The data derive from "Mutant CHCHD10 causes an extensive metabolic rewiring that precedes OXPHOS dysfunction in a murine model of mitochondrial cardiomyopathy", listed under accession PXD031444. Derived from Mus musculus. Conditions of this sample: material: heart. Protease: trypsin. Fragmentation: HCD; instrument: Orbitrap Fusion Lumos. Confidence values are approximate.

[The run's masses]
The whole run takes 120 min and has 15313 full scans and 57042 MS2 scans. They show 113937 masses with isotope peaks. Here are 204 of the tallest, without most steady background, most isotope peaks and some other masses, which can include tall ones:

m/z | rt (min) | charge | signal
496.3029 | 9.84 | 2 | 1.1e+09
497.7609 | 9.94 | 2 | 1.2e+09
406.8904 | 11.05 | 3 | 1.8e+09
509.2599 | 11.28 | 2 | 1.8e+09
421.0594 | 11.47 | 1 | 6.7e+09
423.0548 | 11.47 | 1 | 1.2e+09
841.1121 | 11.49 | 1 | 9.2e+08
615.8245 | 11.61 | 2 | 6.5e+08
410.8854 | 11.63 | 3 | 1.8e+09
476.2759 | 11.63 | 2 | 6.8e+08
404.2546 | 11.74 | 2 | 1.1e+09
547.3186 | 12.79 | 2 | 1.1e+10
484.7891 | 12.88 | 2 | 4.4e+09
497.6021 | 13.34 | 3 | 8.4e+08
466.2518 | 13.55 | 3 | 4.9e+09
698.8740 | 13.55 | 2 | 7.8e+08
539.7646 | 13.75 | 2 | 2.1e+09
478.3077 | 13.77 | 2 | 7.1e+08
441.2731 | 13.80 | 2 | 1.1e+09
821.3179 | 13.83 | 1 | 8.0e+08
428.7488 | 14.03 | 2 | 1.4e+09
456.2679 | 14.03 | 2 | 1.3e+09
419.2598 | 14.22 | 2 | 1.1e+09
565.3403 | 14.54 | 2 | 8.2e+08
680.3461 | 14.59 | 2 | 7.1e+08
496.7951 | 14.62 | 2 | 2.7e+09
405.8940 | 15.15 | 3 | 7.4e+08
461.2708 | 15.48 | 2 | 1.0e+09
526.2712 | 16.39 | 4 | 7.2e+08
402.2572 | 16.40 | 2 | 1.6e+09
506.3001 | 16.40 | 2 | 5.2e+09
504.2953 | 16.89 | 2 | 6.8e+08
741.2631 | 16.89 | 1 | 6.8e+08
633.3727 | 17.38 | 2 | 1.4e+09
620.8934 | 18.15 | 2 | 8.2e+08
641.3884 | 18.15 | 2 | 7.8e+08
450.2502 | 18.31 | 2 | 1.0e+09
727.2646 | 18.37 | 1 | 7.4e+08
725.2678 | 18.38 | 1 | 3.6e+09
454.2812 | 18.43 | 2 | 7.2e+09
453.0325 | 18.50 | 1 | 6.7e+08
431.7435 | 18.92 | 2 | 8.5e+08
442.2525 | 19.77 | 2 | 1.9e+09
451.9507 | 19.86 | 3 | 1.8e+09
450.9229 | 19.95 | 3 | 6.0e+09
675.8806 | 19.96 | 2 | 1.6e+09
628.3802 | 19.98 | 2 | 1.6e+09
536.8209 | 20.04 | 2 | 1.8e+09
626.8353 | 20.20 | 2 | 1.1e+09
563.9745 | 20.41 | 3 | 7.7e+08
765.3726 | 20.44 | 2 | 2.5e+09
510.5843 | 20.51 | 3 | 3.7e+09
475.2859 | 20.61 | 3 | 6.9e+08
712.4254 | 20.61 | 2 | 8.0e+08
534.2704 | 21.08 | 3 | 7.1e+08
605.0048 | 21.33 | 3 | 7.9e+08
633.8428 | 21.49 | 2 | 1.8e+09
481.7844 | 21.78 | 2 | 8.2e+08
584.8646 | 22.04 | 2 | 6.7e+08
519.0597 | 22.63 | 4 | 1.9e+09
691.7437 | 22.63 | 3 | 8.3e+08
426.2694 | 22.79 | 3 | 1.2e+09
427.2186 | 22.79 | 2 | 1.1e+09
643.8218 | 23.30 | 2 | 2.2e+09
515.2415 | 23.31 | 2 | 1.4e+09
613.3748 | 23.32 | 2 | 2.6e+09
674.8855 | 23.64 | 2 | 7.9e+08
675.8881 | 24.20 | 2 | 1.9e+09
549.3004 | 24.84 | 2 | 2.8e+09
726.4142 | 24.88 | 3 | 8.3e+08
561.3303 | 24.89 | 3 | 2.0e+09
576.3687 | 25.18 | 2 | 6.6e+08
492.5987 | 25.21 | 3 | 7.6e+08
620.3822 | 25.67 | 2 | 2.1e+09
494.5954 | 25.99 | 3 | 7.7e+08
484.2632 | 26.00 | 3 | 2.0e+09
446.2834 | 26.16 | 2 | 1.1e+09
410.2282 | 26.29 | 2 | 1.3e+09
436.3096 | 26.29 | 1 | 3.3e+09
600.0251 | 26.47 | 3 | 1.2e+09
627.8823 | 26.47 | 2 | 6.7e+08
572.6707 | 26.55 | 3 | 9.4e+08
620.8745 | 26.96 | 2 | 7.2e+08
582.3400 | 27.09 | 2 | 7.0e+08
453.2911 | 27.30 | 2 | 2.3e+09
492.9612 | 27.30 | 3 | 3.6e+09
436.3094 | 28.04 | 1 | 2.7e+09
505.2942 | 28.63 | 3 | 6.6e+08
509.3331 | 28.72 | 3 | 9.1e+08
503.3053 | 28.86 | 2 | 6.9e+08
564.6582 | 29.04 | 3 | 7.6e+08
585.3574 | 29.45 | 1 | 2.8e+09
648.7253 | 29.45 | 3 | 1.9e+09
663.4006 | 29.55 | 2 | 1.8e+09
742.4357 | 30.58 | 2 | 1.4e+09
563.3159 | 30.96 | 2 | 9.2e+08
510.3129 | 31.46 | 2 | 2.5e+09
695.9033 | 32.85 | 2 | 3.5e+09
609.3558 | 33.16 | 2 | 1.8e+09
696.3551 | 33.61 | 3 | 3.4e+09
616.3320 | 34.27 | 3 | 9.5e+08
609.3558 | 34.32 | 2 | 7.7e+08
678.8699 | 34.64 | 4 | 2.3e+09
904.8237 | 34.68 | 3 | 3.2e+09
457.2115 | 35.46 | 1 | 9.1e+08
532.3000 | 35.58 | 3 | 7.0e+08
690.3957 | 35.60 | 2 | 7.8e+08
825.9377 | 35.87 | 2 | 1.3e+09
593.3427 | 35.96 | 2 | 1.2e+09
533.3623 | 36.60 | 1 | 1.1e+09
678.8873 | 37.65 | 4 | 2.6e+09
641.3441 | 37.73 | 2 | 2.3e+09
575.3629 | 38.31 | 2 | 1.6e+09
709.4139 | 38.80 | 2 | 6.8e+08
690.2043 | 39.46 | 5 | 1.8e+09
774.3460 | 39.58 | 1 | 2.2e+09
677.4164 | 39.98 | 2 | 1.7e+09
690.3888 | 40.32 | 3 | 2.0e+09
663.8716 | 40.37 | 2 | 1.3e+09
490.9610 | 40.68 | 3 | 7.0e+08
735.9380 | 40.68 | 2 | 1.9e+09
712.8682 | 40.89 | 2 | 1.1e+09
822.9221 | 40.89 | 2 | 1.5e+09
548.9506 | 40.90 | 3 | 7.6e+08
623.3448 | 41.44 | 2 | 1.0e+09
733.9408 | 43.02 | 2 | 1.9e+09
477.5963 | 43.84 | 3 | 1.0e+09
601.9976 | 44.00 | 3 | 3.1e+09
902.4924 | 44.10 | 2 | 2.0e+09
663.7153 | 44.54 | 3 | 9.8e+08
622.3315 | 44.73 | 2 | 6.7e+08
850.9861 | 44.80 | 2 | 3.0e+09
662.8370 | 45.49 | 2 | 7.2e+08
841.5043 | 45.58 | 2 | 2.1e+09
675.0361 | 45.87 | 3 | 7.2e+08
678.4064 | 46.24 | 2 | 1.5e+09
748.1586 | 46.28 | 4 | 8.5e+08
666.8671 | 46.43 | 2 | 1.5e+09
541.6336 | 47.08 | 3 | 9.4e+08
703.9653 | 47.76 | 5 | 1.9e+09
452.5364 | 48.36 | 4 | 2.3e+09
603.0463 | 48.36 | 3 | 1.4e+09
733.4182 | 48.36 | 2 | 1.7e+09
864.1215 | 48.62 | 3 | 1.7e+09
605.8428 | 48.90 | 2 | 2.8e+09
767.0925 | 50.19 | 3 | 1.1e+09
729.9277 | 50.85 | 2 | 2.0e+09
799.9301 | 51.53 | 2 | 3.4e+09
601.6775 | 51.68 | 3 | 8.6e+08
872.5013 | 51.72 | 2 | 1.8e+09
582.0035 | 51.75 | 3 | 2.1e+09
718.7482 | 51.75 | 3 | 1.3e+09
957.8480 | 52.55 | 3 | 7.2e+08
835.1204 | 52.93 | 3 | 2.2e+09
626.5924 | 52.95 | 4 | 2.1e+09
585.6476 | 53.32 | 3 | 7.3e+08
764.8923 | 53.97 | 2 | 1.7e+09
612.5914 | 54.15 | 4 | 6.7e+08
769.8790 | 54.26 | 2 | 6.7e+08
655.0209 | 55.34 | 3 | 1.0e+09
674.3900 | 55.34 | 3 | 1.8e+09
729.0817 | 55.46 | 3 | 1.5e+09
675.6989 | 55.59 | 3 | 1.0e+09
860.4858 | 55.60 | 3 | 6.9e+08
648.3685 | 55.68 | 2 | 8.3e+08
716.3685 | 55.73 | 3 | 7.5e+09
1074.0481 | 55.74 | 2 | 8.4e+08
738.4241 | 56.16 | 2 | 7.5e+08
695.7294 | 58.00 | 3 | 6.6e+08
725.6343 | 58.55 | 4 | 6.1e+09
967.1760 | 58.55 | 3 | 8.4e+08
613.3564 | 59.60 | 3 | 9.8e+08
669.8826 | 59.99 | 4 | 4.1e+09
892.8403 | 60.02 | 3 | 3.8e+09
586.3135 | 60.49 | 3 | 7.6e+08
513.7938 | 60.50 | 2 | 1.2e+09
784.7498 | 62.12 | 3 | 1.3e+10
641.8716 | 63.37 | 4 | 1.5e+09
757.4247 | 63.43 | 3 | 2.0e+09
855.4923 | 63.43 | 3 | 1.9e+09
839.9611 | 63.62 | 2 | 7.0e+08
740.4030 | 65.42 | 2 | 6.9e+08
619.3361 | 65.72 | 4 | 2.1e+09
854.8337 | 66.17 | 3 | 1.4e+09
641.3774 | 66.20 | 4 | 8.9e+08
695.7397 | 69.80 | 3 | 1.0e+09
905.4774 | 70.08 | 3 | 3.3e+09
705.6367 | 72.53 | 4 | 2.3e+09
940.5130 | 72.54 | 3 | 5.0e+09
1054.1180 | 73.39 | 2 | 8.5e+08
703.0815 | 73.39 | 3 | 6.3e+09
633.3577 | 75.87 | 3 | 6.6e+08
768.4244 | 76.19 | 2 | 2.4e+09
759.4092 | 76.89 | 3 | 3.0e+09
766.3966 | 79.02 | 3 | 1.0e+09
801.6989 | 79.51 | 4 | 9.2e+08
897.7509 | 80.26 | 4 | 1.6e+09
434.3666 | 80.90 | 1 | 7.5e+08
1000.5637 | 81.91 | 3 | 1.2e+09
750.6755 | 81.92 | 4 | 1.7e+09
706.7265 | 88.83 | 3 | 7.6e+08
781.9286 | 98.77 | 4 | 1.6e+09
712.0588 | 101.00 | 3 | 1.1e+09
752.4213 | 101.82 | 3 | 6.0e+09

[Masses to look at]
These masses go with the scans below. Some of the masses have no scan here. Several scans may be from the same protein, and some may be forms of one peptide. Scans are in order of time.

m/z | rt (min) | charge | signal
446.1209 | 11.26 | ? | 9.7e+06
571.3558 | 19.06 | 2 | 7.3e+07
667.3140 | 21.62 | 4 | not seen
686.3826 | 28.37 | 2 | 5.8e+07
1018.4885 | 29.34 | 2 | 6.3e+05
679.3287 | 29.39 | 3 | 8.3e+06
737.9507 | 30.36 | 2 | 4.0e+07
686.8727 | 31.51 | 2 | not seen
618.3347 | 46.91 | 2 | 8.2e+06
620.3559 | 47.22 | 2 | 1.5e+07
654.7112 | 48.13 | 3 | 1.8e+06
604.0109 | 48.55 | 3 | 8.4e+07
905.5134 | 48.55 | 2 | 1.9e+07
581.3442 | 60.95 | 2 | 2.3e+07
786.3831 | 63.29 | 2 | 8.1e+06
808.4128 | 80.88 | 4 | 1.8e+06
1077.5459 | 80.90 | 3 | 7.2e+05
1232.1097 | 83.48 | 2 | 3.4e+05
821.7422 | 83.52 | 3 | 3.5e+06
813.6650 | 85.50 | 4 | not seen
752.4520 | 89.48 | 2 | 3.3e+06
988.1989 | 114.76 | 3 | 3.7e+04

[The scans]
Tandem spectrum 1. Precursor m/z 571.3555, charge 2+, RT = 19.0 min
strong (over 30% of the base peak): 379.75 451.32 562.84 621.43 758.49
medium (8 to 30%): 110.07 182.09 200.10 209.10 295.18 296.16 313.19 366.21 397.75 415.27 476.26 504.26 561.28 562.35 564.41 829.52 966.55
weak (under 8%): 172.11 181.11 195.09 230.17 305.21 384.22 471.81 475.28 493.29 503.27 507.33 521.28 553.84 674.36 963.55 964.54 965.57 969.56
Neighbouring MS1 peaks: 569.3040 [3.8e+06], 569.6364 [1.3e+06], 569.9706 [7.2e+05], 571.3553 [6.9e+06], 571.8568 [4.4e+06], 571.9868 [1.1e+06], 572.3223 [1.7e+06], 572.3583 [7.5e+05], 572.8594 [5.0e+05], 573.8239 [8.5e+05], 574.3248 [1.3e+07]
Likeliest peptide: QALAHGLK[+304.2071]
Confidence: 99%
Not ruled out: n/a
Peaks accounted for: 451.32 [y1+] | 564.41 [y2+] | 621.43 [y3+] | 758.49 [y4+] | 379.75 [y4++] | 829.52 [y5+] | 415.27 [y5++] | 471.81 [y6++] | 507.33 [y7++] | 200.10 [b2+] | 313.19 [b3+] | 384.22 [b4+] | 521.28 [b5+] | 182.09 [b2-H2O+] | 295.18 [b3-H2O+] | 296.16 [b3-NH3+] | 366.21 [b4-H2O+] | 503.27 [b5-H2O+] | 504.26 [b5-NH3+] | 561.28 [b6-NH3+] | 674.36 [b7-NH3+] | 172.11 [a2+] | 493.29 [a5+] | 562.35 [p-H2O++] | 562.84 [p-NH3++] | 181.11 [int AH-CO] | 195.09 [int HG] | 209.10 [int AH] | 110.07 [immonium H] | 305.21 [cleaved tag]

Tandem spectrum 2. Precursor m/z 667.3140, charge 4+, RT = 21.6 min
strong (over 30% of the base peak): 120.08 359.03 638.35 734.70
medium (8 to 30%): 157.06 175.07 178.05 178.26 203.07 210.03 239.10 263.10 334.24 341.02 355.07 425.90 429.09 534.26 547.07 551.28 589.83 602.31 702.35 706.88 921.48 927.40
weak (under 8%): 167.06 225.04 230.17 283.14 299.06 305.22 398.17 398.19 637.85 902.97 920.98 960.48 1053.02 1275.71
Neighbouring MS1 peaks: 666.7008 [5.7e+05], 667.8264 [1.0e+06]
Likeliest peptide: SDFDPGQDTYQHPPK[+304.2071]DSSGQR
Confidence: 90%
Not ruled out: n/a
Peaks accounted for: 534.26 [y5+] | 589.83 [y8++] | 1275.71 [y9+] | 638.35 [y9++] | 425.90 [y9+++] | 706.88 [y10++] | 902.97 [y13++] | 602.31 [y13+++] | 960.48 [y14++] | 1053.02 [y16++] | 702.35 [y16+++] | 734.70 [y17+++] | 203.07 [b2+] | 175.07 [a2+] | 263.10 [int DF] | 283.14 [int PGQ] | 398.17 [int DPGQ] | 120.08 [immonium F] | 305.22 [cleaved tag]

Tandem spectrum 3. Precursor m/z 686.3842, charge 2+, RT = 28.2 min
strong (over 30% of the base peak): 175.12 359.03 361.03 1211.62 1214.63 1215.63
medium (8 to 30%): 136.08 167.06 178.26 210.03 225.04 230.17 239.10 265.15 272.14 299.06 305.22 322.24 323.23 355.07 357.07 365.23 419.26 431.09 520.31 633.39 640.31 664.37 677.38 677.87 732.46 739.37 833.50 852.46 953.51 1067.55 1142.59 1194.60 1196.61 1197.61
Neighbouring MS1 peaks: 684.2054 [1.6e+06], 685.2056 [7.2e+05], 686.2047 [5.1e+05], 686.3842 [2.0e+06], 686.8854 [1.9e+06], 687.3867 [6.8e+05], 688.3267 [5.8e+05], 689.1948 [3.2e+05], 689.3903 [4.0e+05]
Likeliest peptide: [+304.2071]-NTIVTSYNR
Confidence: 99%
Not ruled out: n/a
Peaks accounted for: 175.12 [y1+] | 640.31 [y5+] | 739.37 [y6+] | 852.46 [y7+] | 953.51 [y8+] | 419.26 [b1+] | 520.31 [b2+] | 633.39 [b3+] | 732.46 [b4+] | 833.50 [b5+] | 272.14 [y2-NH3+] | 677.38 [p-H2O++] | 677.87 [p-NH3++] | 136.08 [immonium Y] | 305.22 [cleaved tag]

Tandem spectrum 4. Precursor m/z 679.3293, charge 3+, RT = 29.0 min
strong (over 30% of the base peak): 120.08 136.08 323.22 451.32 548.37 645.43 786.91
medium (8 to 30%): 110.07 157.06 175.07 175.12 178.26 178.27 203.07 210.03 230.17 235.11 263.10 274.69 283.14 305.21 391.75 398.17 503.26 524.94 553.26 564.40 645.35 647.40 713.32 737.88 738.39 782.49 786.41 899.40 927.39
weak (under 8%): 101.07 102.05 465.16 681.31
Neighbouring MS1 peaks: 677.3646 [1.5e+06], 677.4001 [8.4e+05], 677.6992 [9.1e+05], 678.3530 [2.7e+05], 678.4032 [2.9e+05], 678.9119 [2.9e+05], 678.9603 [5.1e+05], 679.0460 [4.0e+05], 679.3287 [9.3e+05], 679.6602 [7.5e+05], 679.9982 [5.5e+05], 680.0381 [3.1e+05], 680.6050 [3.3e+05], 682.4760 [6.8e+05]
Against scan 2, this peptide measures about 630.26 Da lighter. Recurring here: scan 2's b2+. Moved by the same mass, divided by the ion's charge: that scan's y8++ to 274.69 (y2++ here), y9++ to 323.22 (y3++ here), y10++ to 391.75 (y4++ here), y14++ to 645.35 (y8++ here), y16++ to 737.88 (y10++ here).
Likeliest peptide: SDFDPGQDTYQHPPK[+304.2071]
Confidence: 99%
Not ruled out: n/a
Peaks accounted for: 451.32 [y1+] | 548.37 [y2+] | 274.69 [y2++] | 645.43 [y3+] | 323.22 [y3++] | 782.49 [y4+] | 391.75 [y4++] | 645.35 [y8++] | 737.88 [y10++] | 786.41 [y11++] | 203.07 [b2+] | 465.16 [b4+] | 175.07 [a2+] | 235.11 [int DF-CO] | 263.10 [int DF] | 283.14 [int PGQ] | 398.17 [int DPGQ] | 101.07 [immonium Q] | 110.07 [immonium H] | 120.08 [immonium F] | 136.08 [immonium Y] | 305.21 [cleaved tag] | 738.39 [y10++ isotope] | 786.91 [y11++ isotope]

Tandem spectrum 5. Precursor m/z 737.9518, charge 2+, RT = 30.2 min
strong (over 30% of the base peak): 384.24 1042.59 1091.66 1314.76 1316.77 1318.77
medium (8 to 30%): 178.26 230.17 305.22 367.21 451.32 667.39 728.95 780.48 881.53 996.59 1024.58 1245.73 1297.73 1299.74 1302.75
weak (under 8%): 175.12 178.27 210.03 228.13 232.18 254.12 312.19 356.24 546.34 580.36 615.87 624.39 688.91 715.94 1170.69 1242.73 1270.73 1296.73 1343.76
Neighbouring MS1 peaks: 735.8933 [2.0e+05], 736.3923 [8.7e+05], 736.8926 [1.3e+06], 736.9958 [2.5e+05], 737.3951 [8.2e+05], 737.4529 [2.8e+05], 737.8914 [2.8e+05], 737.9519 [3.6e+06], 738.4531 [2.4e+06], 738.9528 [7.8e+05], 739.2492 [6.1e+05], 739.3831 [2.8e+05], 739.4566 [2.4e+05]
Likeliest peptide: LNRPLTLSEK[+304.2071]
Confidence: 99%
Not ruled out: n/a
Peaks accounted for: 451.32 [y1+] | 580.36 [y2+] | 667.39 [y3+] | 780.48 [y4+] | 881.53 [y5+] | 1091.66 [y7+] | 546.34 [y7++] | 624.39 [y8++] | 228.13 [b2+] | 384.24 [b3+] | 1024.58 [b9+] | 615.87 [y8-NH3++] | 367.21 [b3-NH3+] | 356.24 [a3+] | 996.59 [a9+] | 728.95 [p-H2O++] | 312.19 [int PLT] | 305.22 [cleaved tag]

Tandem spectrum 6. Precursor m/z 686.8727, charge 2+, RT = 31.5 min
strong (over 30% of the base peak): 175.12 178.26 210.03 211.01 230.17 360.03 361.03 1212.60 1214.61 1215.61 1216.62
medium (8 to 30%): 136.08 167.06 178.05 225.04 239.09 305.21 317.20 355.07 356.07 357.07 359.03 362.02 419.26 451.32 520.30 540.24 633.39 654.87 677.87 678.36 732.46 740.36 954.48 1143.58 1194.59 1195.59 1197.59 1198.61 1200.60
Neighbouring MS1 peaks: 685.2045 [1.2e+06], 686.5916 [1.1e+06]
Relative to scan 3, this peptide measures about 0.98 Da heavier. Recurring here: scan 3's b1+, b2+, b3+, b4+ and y1+. Shifted by that mass: scan 3's y6+ to 740.36, y8+ to 954.48.
Likeliest peptide: [+304.2071]-NTIVTSYN[+0.9840]R
Confidence: 98%
Not ruled out: n/a
Peaks accounted for: 175.12 [y1+] | 540.24 [y4+] | 740.36 [y6+] | 954.48 [y8+] | 419.26 [b1+] | 520.30 [b2+] | 633.39 [b3+] | 732.46 [b4+] | 1198.61 [b8+] | 677.87 [p-H2O++] | 678.36 [p-NH3++] | 136.08 [immonium Y] | 305.21 [cleaved tag]

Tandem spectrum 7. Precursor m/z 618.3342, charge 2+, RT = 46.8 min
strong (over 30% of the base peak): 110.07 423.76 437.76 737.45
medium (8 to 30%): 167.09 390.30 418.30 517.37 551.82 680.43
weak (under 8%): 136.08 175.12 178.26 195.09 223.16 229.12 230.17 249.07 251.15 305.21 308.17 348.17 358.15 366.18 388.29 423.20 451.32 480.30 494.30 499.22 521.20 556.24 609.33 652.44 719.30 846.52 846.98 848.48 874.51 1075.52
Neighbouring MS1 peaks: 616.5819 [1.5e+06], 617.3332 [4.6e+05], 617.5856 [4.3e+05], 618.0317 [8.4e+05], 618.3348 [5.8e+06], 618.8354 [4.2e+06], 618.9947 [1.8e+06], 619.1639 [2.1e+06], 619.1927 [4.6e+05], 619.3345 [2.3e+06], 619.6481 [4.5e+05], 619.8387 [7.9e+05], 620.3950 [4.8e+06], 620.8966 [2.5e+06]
Likeliest peptide: [+304.2071]-IVYGHLDD
Confidence: 99%
Not ruled out: n/a
Peaks accounted for: 249.07 [y2+] | 499.22 [y4+] | 556.24 [y5+] | 719.30 [y6+] | 418.30 [b1+] | 517.37 [b2+] | 680.43 [b3+] | 737.45 [b4+] | 874.51 [b5+] | 437.76 [b5++] | 494.30 [b6++] | 551.82 [b7++] | 390.30 [a1+] | 652.44 [a3+] | 846.52 [a5+] | 609.33 [p-H2O++] | 167.09 [int GH-CO] | 195.09 [int GH] | 223.16 [int HL-CO] | 229.12 [int LD] | 251.15 [int HL] | 308.17 [int GHL] | 358.15 [int YGH] | 366.18 [int HLD] | 423.20 [int GHLD] | 110.07 [immonium H] | 136.08 [immonium Y] | 305.21 [cleaved tag]

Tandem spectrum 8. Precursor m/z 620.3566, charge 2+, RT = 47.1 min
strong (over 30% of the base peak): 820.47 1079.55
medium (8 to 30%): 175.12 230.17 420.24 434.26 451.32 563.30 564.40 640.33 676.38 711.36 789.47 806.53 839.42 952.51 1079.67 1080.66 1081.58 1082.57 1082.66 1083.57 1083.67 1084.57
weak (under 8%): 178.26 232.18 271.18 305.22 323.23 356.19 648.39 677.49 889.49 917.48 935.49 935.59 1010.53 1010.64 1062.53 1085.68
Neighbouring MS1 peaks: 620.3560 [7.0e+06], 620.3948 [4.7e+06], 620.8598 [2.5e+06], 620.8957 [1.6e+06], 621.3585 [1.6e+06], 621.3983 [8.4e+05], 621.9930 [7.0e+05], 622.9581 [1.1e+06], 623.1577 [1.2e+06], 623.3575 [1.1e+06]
Likeliest peptide: [+304.2071]-DGYAQILR
Confidence: 99%
Not ruled out: n/a
Peaks accounted for: 175.12 [y1+] | 820.47 [y7+] | 420.24 [b1+] | 640.33 [b3+] | 711.36 [b4+] | 839.42 [b5+] | 952.51 [b6+] | 271.18 [y2-NH3+] | 935.49 [b6-NH3+] | 305.22 [cleaved tag]

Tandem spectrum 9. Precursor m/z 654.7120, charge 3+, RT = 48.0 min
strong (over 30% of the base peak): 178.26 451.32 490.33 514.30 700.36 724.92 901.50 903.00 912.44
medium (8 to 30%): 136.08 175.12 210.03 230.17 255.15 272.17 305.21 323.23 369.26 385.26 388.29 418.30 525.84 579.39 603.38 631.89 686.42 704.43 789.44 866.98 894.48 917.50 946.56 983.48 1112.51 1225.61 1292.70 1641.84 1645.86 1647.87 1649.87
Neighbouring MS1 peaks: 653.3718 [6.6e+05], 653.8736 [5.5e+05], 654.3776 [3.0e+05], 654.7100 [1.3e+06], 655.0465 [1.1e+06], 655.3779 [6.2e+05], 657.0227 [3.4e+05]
Likeliest peptide: [+304.2071]-K[+304.2071]LEAPDADELPR
Confidence: 99%
Not ruled out: n/a
Peaks accounted for: 175.12 [y1+] | 272.17 [y2+] | 385.26 [y3+] | 514.30 [y4+] | 700.36 [y6+] | 912.44 [y8+] | 983.48 [y9+] | 1225.61 [y11+] | 369.26 [b1++] | 490.33 [b3++] | 525.84 [b4++] | 631.89 [b6++] | 724.92 [b8++] | 789.44 [b9++] | 255.15 [y2-NH3+] | 305.21 [cleaved tag]

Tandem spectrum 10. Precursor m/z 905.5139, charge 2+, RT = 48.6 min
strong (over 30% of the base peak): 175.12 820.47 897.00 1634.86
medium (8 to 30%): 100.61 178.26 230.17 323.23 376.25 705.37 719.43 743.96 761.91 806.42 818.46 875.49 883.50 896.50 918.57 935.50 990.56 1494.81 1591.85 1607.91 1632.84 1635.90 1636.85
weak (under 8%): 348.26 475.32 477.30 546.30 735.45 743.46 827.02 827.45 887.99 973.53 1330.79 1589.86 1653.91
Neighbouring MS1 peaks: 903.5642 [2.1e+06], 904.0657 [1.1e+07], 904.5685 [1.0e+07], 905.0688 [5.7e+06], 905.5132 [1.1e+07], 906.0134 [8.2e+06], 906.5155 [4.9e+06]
Relative to scan 8, this peptide measures about 570.31 Da heavier. Recurring here: scan 8's y1+ and y7+. Shifted by that mass: that scan's b1+ to 990.56 (b6+ here).
Likeliest peptide: [+304.2071]-ATIERDGYAQILR
Confidence: 99%
Not ruled out: n/a
Peaks accounted for: 175.12 [y1+] | 820.47 [y7+] | 935.50 [y8+] | 546.30 [y9++] | 376.25 [b1+] | 477.30 [b2+] | 719.43 [b4+] | 990.56 [b6+] | 705.37 [b10++] | 761.91 [b11++] | 1635.90 [b12+] | 818.46 [b12++] | 973.53 [b6-NH3+] | 348.26 [a1+] | 1607.91 [a12+] | 897.00 [p-NH3++]

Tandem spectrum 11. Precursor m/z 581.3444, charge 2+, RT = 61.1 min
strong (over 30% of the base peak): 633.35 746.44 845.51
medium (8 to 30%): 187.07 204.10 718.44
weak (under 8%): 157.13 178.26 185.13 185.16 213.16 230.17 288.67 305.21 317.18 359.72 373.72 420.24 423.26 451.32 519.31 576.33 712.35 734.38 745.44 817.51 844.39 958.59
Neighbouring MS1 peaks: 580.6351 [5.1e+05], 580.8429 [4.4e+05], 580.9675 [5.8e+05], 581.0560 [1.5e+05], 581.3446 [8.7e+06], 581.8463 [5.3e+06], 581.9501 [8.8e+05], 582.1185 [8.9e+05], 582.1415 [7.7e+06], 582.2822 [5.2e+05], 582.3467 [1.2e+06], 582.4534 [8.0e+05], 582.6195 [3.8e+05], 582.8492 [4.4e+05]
Likeliest peptide: [+304.2071]-DVGGIVLAN
Confidence: 99%
Not ruled out: n/a
Peaks accounted for: 204.10 [y2+] | 317.18 [y3+] | 420.24 [b1+] | 519.31 [b2+] | 576.33 [b3+] | 633.35 [b4+] | 746.44 [b5+] | 845.51 [b6+] | 958.59 [b7+] | 187.07 [y2-NH3+] | 718.44 [a5+] | 817.51 [a6+] | 157.13 [int LA-CO] | 185.13 [int LA] | 185.16 [int IV-CO] | 213.16 [int IV] | 305.21 [cleaved tag]

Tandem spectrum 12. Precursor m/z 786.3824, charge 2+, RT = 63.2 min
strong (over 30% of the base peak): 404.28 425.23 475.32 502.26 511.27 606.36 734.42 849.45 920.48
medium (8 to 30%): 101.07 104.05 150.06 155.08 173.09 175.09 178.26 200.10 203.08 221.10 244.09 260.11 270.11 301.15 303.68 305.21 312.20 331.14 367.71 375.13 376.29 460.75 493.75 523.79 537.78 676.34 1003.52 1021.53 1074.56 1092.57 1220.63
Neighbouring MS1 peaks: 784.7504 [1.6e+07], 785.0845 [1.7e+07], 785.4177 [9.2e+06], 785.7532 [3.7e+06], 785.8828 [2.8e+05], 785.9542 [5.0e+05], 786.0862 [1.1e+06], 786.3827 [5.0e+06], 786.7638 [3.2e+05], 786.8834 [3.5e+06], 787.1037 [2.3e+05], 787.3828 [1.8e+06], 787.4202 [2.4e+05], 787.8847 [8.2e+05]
Likeliest peptide: [+304.2071]-VAMQDATAQMAM
Confidence: 99%
Not ruled out: n/a
Peaks accounted for: 150.06 [y1+] | 221.10 [y2+] | 404.28 [b1+] | 475.32 [b2+] | 606.36 [b3+] | 734.42 [b4+] | 849.45 [b5+] | 920.48 [b6+] | 1021.53 [b7+] | 1092.57 [b8+] | 1220.63 [b9+] | 203.08 [y2-H2O+] | 1003.52 [b7-H2O+] | 1074.56 [b8-H2O+] | 376.29 [a1+] | 155.08 [int AT-H2O] | 173.09 [int AT] | 200.10 [int AQ] | 244.09 [int QD] | 260.11 [int MQ] | 301.15 [int TAQ] | 331.14 [int AMQ] | 375.13 [int MQD] | 101.07 [immonium Q] | 104.05 [immonium M] | 305.21 [cleaved tag]

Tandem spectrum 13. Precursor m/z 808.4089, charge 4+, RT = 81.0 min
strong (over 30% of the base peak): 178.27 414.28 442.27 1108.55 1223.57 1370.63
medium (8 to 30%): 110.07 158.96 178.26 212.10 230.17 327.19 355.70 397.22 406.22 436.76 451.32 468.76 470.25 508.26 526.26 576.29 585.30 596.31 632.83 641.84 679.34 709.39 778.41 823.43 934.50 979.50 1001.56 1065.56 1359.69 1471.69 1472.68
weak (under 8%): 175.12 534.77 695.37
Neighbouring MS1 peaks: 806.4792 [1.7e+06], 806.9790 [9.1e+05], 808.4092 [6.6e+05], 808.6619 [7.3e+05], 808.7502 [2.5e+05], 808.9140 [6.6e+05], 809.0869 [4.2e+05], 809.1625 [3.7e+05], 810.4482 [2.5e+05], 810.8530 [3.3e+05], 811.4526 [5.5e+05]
Likeliest peptide: [+304.2071]-HPNGTQETILLNHTFN[+0.9840]ETQIEWFR
Confidence: 99%
Not ruled out: n/a
Peaks accounted for: 175.12 [y1+] | 508.26 [y3+] | 979.50 [y7+] | 1108.55 [y8+] | 1223.57 [y9+] | 1370.63 [y10+] | 1471.69 [y11+] | 442.27 [b1+] | 327.19 [b3++] | 355.70 [b4++] | 406.22 [b5++] | 470.25 [b6++] | 534.77 [b7++] | 585.30 [b8++] | 641.84 [b9++] | 397.22 [b5-H2O++] | 526.26 [b7-NH3++] | 576.29 [b8-H2O++] | 632.83 [b9-H2O++] | 414.28 [a1+] | 212.10 [int PN] | 110.07 [immonium H]

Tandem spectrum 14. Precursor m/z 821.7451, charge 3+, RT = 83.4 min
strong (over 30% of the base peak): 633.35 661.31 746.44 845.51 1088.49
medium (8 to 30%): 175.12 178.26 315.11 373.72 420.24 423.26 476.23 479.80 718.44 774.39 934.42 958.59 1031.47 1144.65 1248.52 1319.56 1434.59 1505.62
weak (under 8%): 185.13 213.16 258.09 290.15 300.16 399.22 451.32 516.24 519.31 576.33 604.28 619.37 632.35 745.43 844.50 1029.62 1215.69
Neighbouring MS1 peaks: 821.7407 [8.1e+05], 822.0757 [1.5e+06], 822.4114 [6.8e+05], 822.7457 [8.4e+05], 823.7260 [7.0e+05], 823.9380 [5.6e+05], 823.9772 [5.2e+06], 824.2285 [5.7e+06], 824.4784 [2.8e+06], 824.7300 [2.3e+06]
Compared with scan 11, the neutral mass is about 1301.54 Da heavier. The peaks in common include that scan's b1+, b2+, b3+, b4+, b5+, b6+ and b7+. Moved by the same mass: that scan's y2+ to 1505.62 (y13+ here).
Likeliest peptide: [+304.2071]-DVGGIVLAN[+0.9840]AC[+57.0215]GPC[+57.0215]IGQWDR
Confidence: 99%
Not ruled out: n/a
Peaks accounted for: 175.12 [y1+] | 290.15 [y2+] | 476.23 [y3+] | 604.28 [y4+] | 661.31 [y5+] | 774.39 [y6+] | 934.42 [y7+] | 1031.47 [y8+] | 516.24 [y8++] | 1088.49 [y9+] | 1248.52 [y10+] | 1319.56 [y11+] | 1434.59 [y12+] | 1505.62 [y13+] | 420.24 [b1+] | 519.31 [b2+] | 576.33 [b3+] | 633.35 [b4+] | 746.44 [b5+] | 845.51 [b6+] | 958.59 [b7+] | 1029.62 [b8+] | 1144.65 [b9+] | 1215.69 [b10+] | 718.44 [a5+] | 185.13 [int LA] | 213.16 [int IV] | 258.09 [int PC[+57.0215]] | 300.16 [int LAN[+0.9840]] | 315.11 [int C[+57.0215]GP] | 399.22 [int VLAN[+0.9840]]

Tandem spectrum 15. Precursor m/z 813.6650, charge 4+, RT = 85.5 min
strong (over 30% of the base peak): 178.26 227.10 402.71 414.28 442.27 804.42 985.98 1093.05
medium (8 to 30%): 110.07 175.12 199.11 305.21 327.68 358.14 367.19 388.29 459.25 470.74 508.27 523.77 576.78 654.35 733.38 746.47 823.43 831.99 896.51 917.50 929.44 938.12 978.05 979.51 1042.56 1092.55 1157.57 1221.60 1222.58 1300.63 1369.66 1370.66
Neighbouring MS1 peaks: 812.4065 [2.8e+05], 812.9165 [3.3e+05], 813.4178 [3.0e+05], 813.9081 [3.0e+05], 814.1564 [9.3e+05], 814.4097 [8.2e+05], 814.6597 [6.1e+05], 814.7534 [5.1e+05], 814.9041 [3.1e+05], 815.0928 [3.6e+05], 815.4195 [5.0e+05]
Likeliest peptide: [+304.2071]-HPNGTQETILLNHTFNETQIEWFR with a sodium ion in place of a proton (+21.982 Da); the site is not settled
Confidence: 40%
Not ruled out: n/a
Peaks accounted for: 175.12 [y1+] | 508.27 [y3+] | 979.51 [y7+] | 1222.58 [y9+] | 1369.66 [y10+] | 442.27 [b1+] | 414.28 [a1+] | 110.07 [immonium H] | 305.21 [cleaved tag] | 1370.66 [y10+ isotope]

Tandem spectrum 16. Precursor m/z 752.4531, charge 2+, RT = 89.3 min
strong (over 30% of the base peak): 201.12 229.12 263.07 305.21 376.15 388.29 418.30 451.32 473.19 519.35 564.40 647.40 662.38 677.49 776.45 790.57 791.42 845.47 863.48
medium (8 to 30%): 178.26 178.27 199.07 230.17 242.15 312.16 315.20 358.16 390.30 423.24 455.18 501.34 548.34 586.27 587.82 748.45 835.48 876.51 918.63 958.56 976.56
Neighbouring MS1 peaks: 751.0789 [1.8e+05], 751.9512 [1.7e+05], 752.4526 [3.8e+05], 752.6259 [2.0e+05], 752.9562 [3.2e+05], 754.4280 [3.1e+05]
Likeliest peptide: DLEDLQILIK[+304.2071]
Confidence: 99%
Not ruled out: n/a
Peaks accounted for: 451.32 [y1+] | 564.40 [y2+] | 677.49 [y3+] | 790.57 [y4+] | 918.63 [y5+] | 229.12 [b2+] | 358.16 [b3+] | 473.19 [b4+] | 586.27 [b5+] | 455.18 [b4-H2O+] | 201.12 [a2+] | 305.21 [cleaved tag]

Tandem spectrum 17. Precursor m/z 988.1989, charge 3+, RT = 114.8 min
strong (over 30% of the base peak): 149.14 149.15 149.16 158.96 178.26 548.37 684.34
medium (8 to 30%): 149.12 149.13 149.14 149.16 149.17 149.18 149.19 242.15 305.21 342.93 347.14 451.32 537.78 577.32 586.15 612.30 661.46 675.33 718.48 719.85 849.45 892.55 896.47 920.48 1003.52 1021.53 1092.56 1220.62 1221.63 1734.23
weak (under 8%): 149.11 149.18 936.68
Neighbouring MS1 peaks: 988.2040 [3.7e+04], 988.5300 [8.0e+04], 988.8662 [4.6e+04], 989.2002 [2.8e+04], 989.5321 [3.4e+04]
Compared with scan 12, this peptide measures about 1390.82 Da heavier. Recurring here: scan 12's b5+, b6+, b7+, b8+ and b9+.
Likeliest peptide: [+304.2071]-VAMQDATAQM[+15.9949]AMLQFISSGLPK[+304.2071]
Confidence: 90%
Not ruled out: n/a
Peaks accounted for: 451.32 [y1+] | 548.37 [y2+] | 661.46 [y3+] | 718.48 [y4+] | 892.55 [y6+] | 849.45 [b5+] | 920.48 [b6+] | 1021.53 [b7+] | 1092.56 [b8+] | 1220.62 [b9+] | 1003.52 [b7-H2O+] | 347.14 [int AQM[+15.9949]] | 305.21 [cleaved tag] | 1221.63 [b9+ isotope]

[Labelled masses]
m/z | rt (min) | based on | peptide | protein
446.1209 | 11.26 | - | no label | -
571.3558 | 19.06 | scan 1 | QALAHGLK[+304.2071] | Aco2
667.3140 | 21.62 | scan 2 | SDFDPGQDTYQHPPK[+304.2071]DSSGQR | Aco2
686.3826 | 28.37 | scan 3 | [+304.2071]-NTIVTSYNR | Aco2
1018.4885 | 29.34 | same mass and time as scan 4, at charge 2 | SDFDPGQDTYQHPPK[+304.2071] | Aco2
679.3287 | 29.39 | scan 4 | SDFDPGQDTYQHPPK[+304.2071] | Aco2
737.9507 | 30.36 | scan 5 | LNRPLTLSEK[+304.2071] | Aco2
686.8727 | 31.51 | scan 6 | [+304.2071]-NTIVTSYN[+0.9840]R | Aco2
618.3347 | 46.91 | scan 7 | [+304.2071]-IVYGHLDD | Aco2
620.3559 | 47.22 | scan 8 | [+304.2071]-DGYAQILR | Aco2
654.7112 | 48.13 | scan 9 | [+304.2071]-K[+304.2071]LEAPDADELPR | Aco2
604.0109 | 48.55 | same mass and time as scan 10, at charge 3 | [+304.2071]-ATIERDGYAQILR | Aco2
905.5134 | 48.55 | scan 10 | [+304.2071]-ATIERDGYAQILR | Aco2
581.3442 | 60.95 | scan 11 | [+304.2071]-DVGGIVLAN | Aco2
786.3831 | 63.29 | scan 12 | [+304.2071]-VAMQDATAQMAM | Aco2
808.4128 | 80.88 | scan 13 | [+304.2071]-HPNGTQETILLNHTFN[+0.9840]ETQIEWFR | Aco2
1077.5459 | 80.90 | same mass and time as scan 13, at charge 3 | [+304.2071]-HPNGTQETILLNHTFN[+0.9840]ETQIEWFR | Aco2
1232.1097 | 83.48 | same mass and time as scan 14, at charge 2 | [+304.2071]-DVGGIVLAN[+0.9840]AC[+57.0215]GPC[+57.0215]IGQWDR | Aco2
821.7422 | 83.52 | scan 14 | [+304.2071]-DVGGIVLAN[+0.9840]AC[+57.0215]GPC[+57.0215]IGQWDR | Aco2
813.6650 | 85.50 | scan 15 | [+304.2071]-HPNGTQETILLNHTFNETQIEWFR and a sodium ion in place of a proton (+21.982 Da), position not fixed by the fragments (only a guess) | Aco2, if the peptide is right
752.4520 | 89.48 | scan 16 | DLEDLQILIK[+304.2071] | Aco2
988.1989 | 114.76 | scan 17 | [+304.2071]-VAMQDATAQM[+15.9949]AMLQFISSGLPK[+304.2071] | Aco2

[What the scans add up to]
- Scans 1, 2, 3, 4, 5, 6, 7, 8, 9, 10, 11, 12, 13, 14, 16 and 17: 15 peptides of Aconitate hydratase, mitochondrial (Aco2, Q99KI0). These scans cover residues 59-76, 96-117, 402-409, 425-457, 466-474, 523-555, 578-587 and 744-767 of its 780 residues. Scan 15 may belong here too.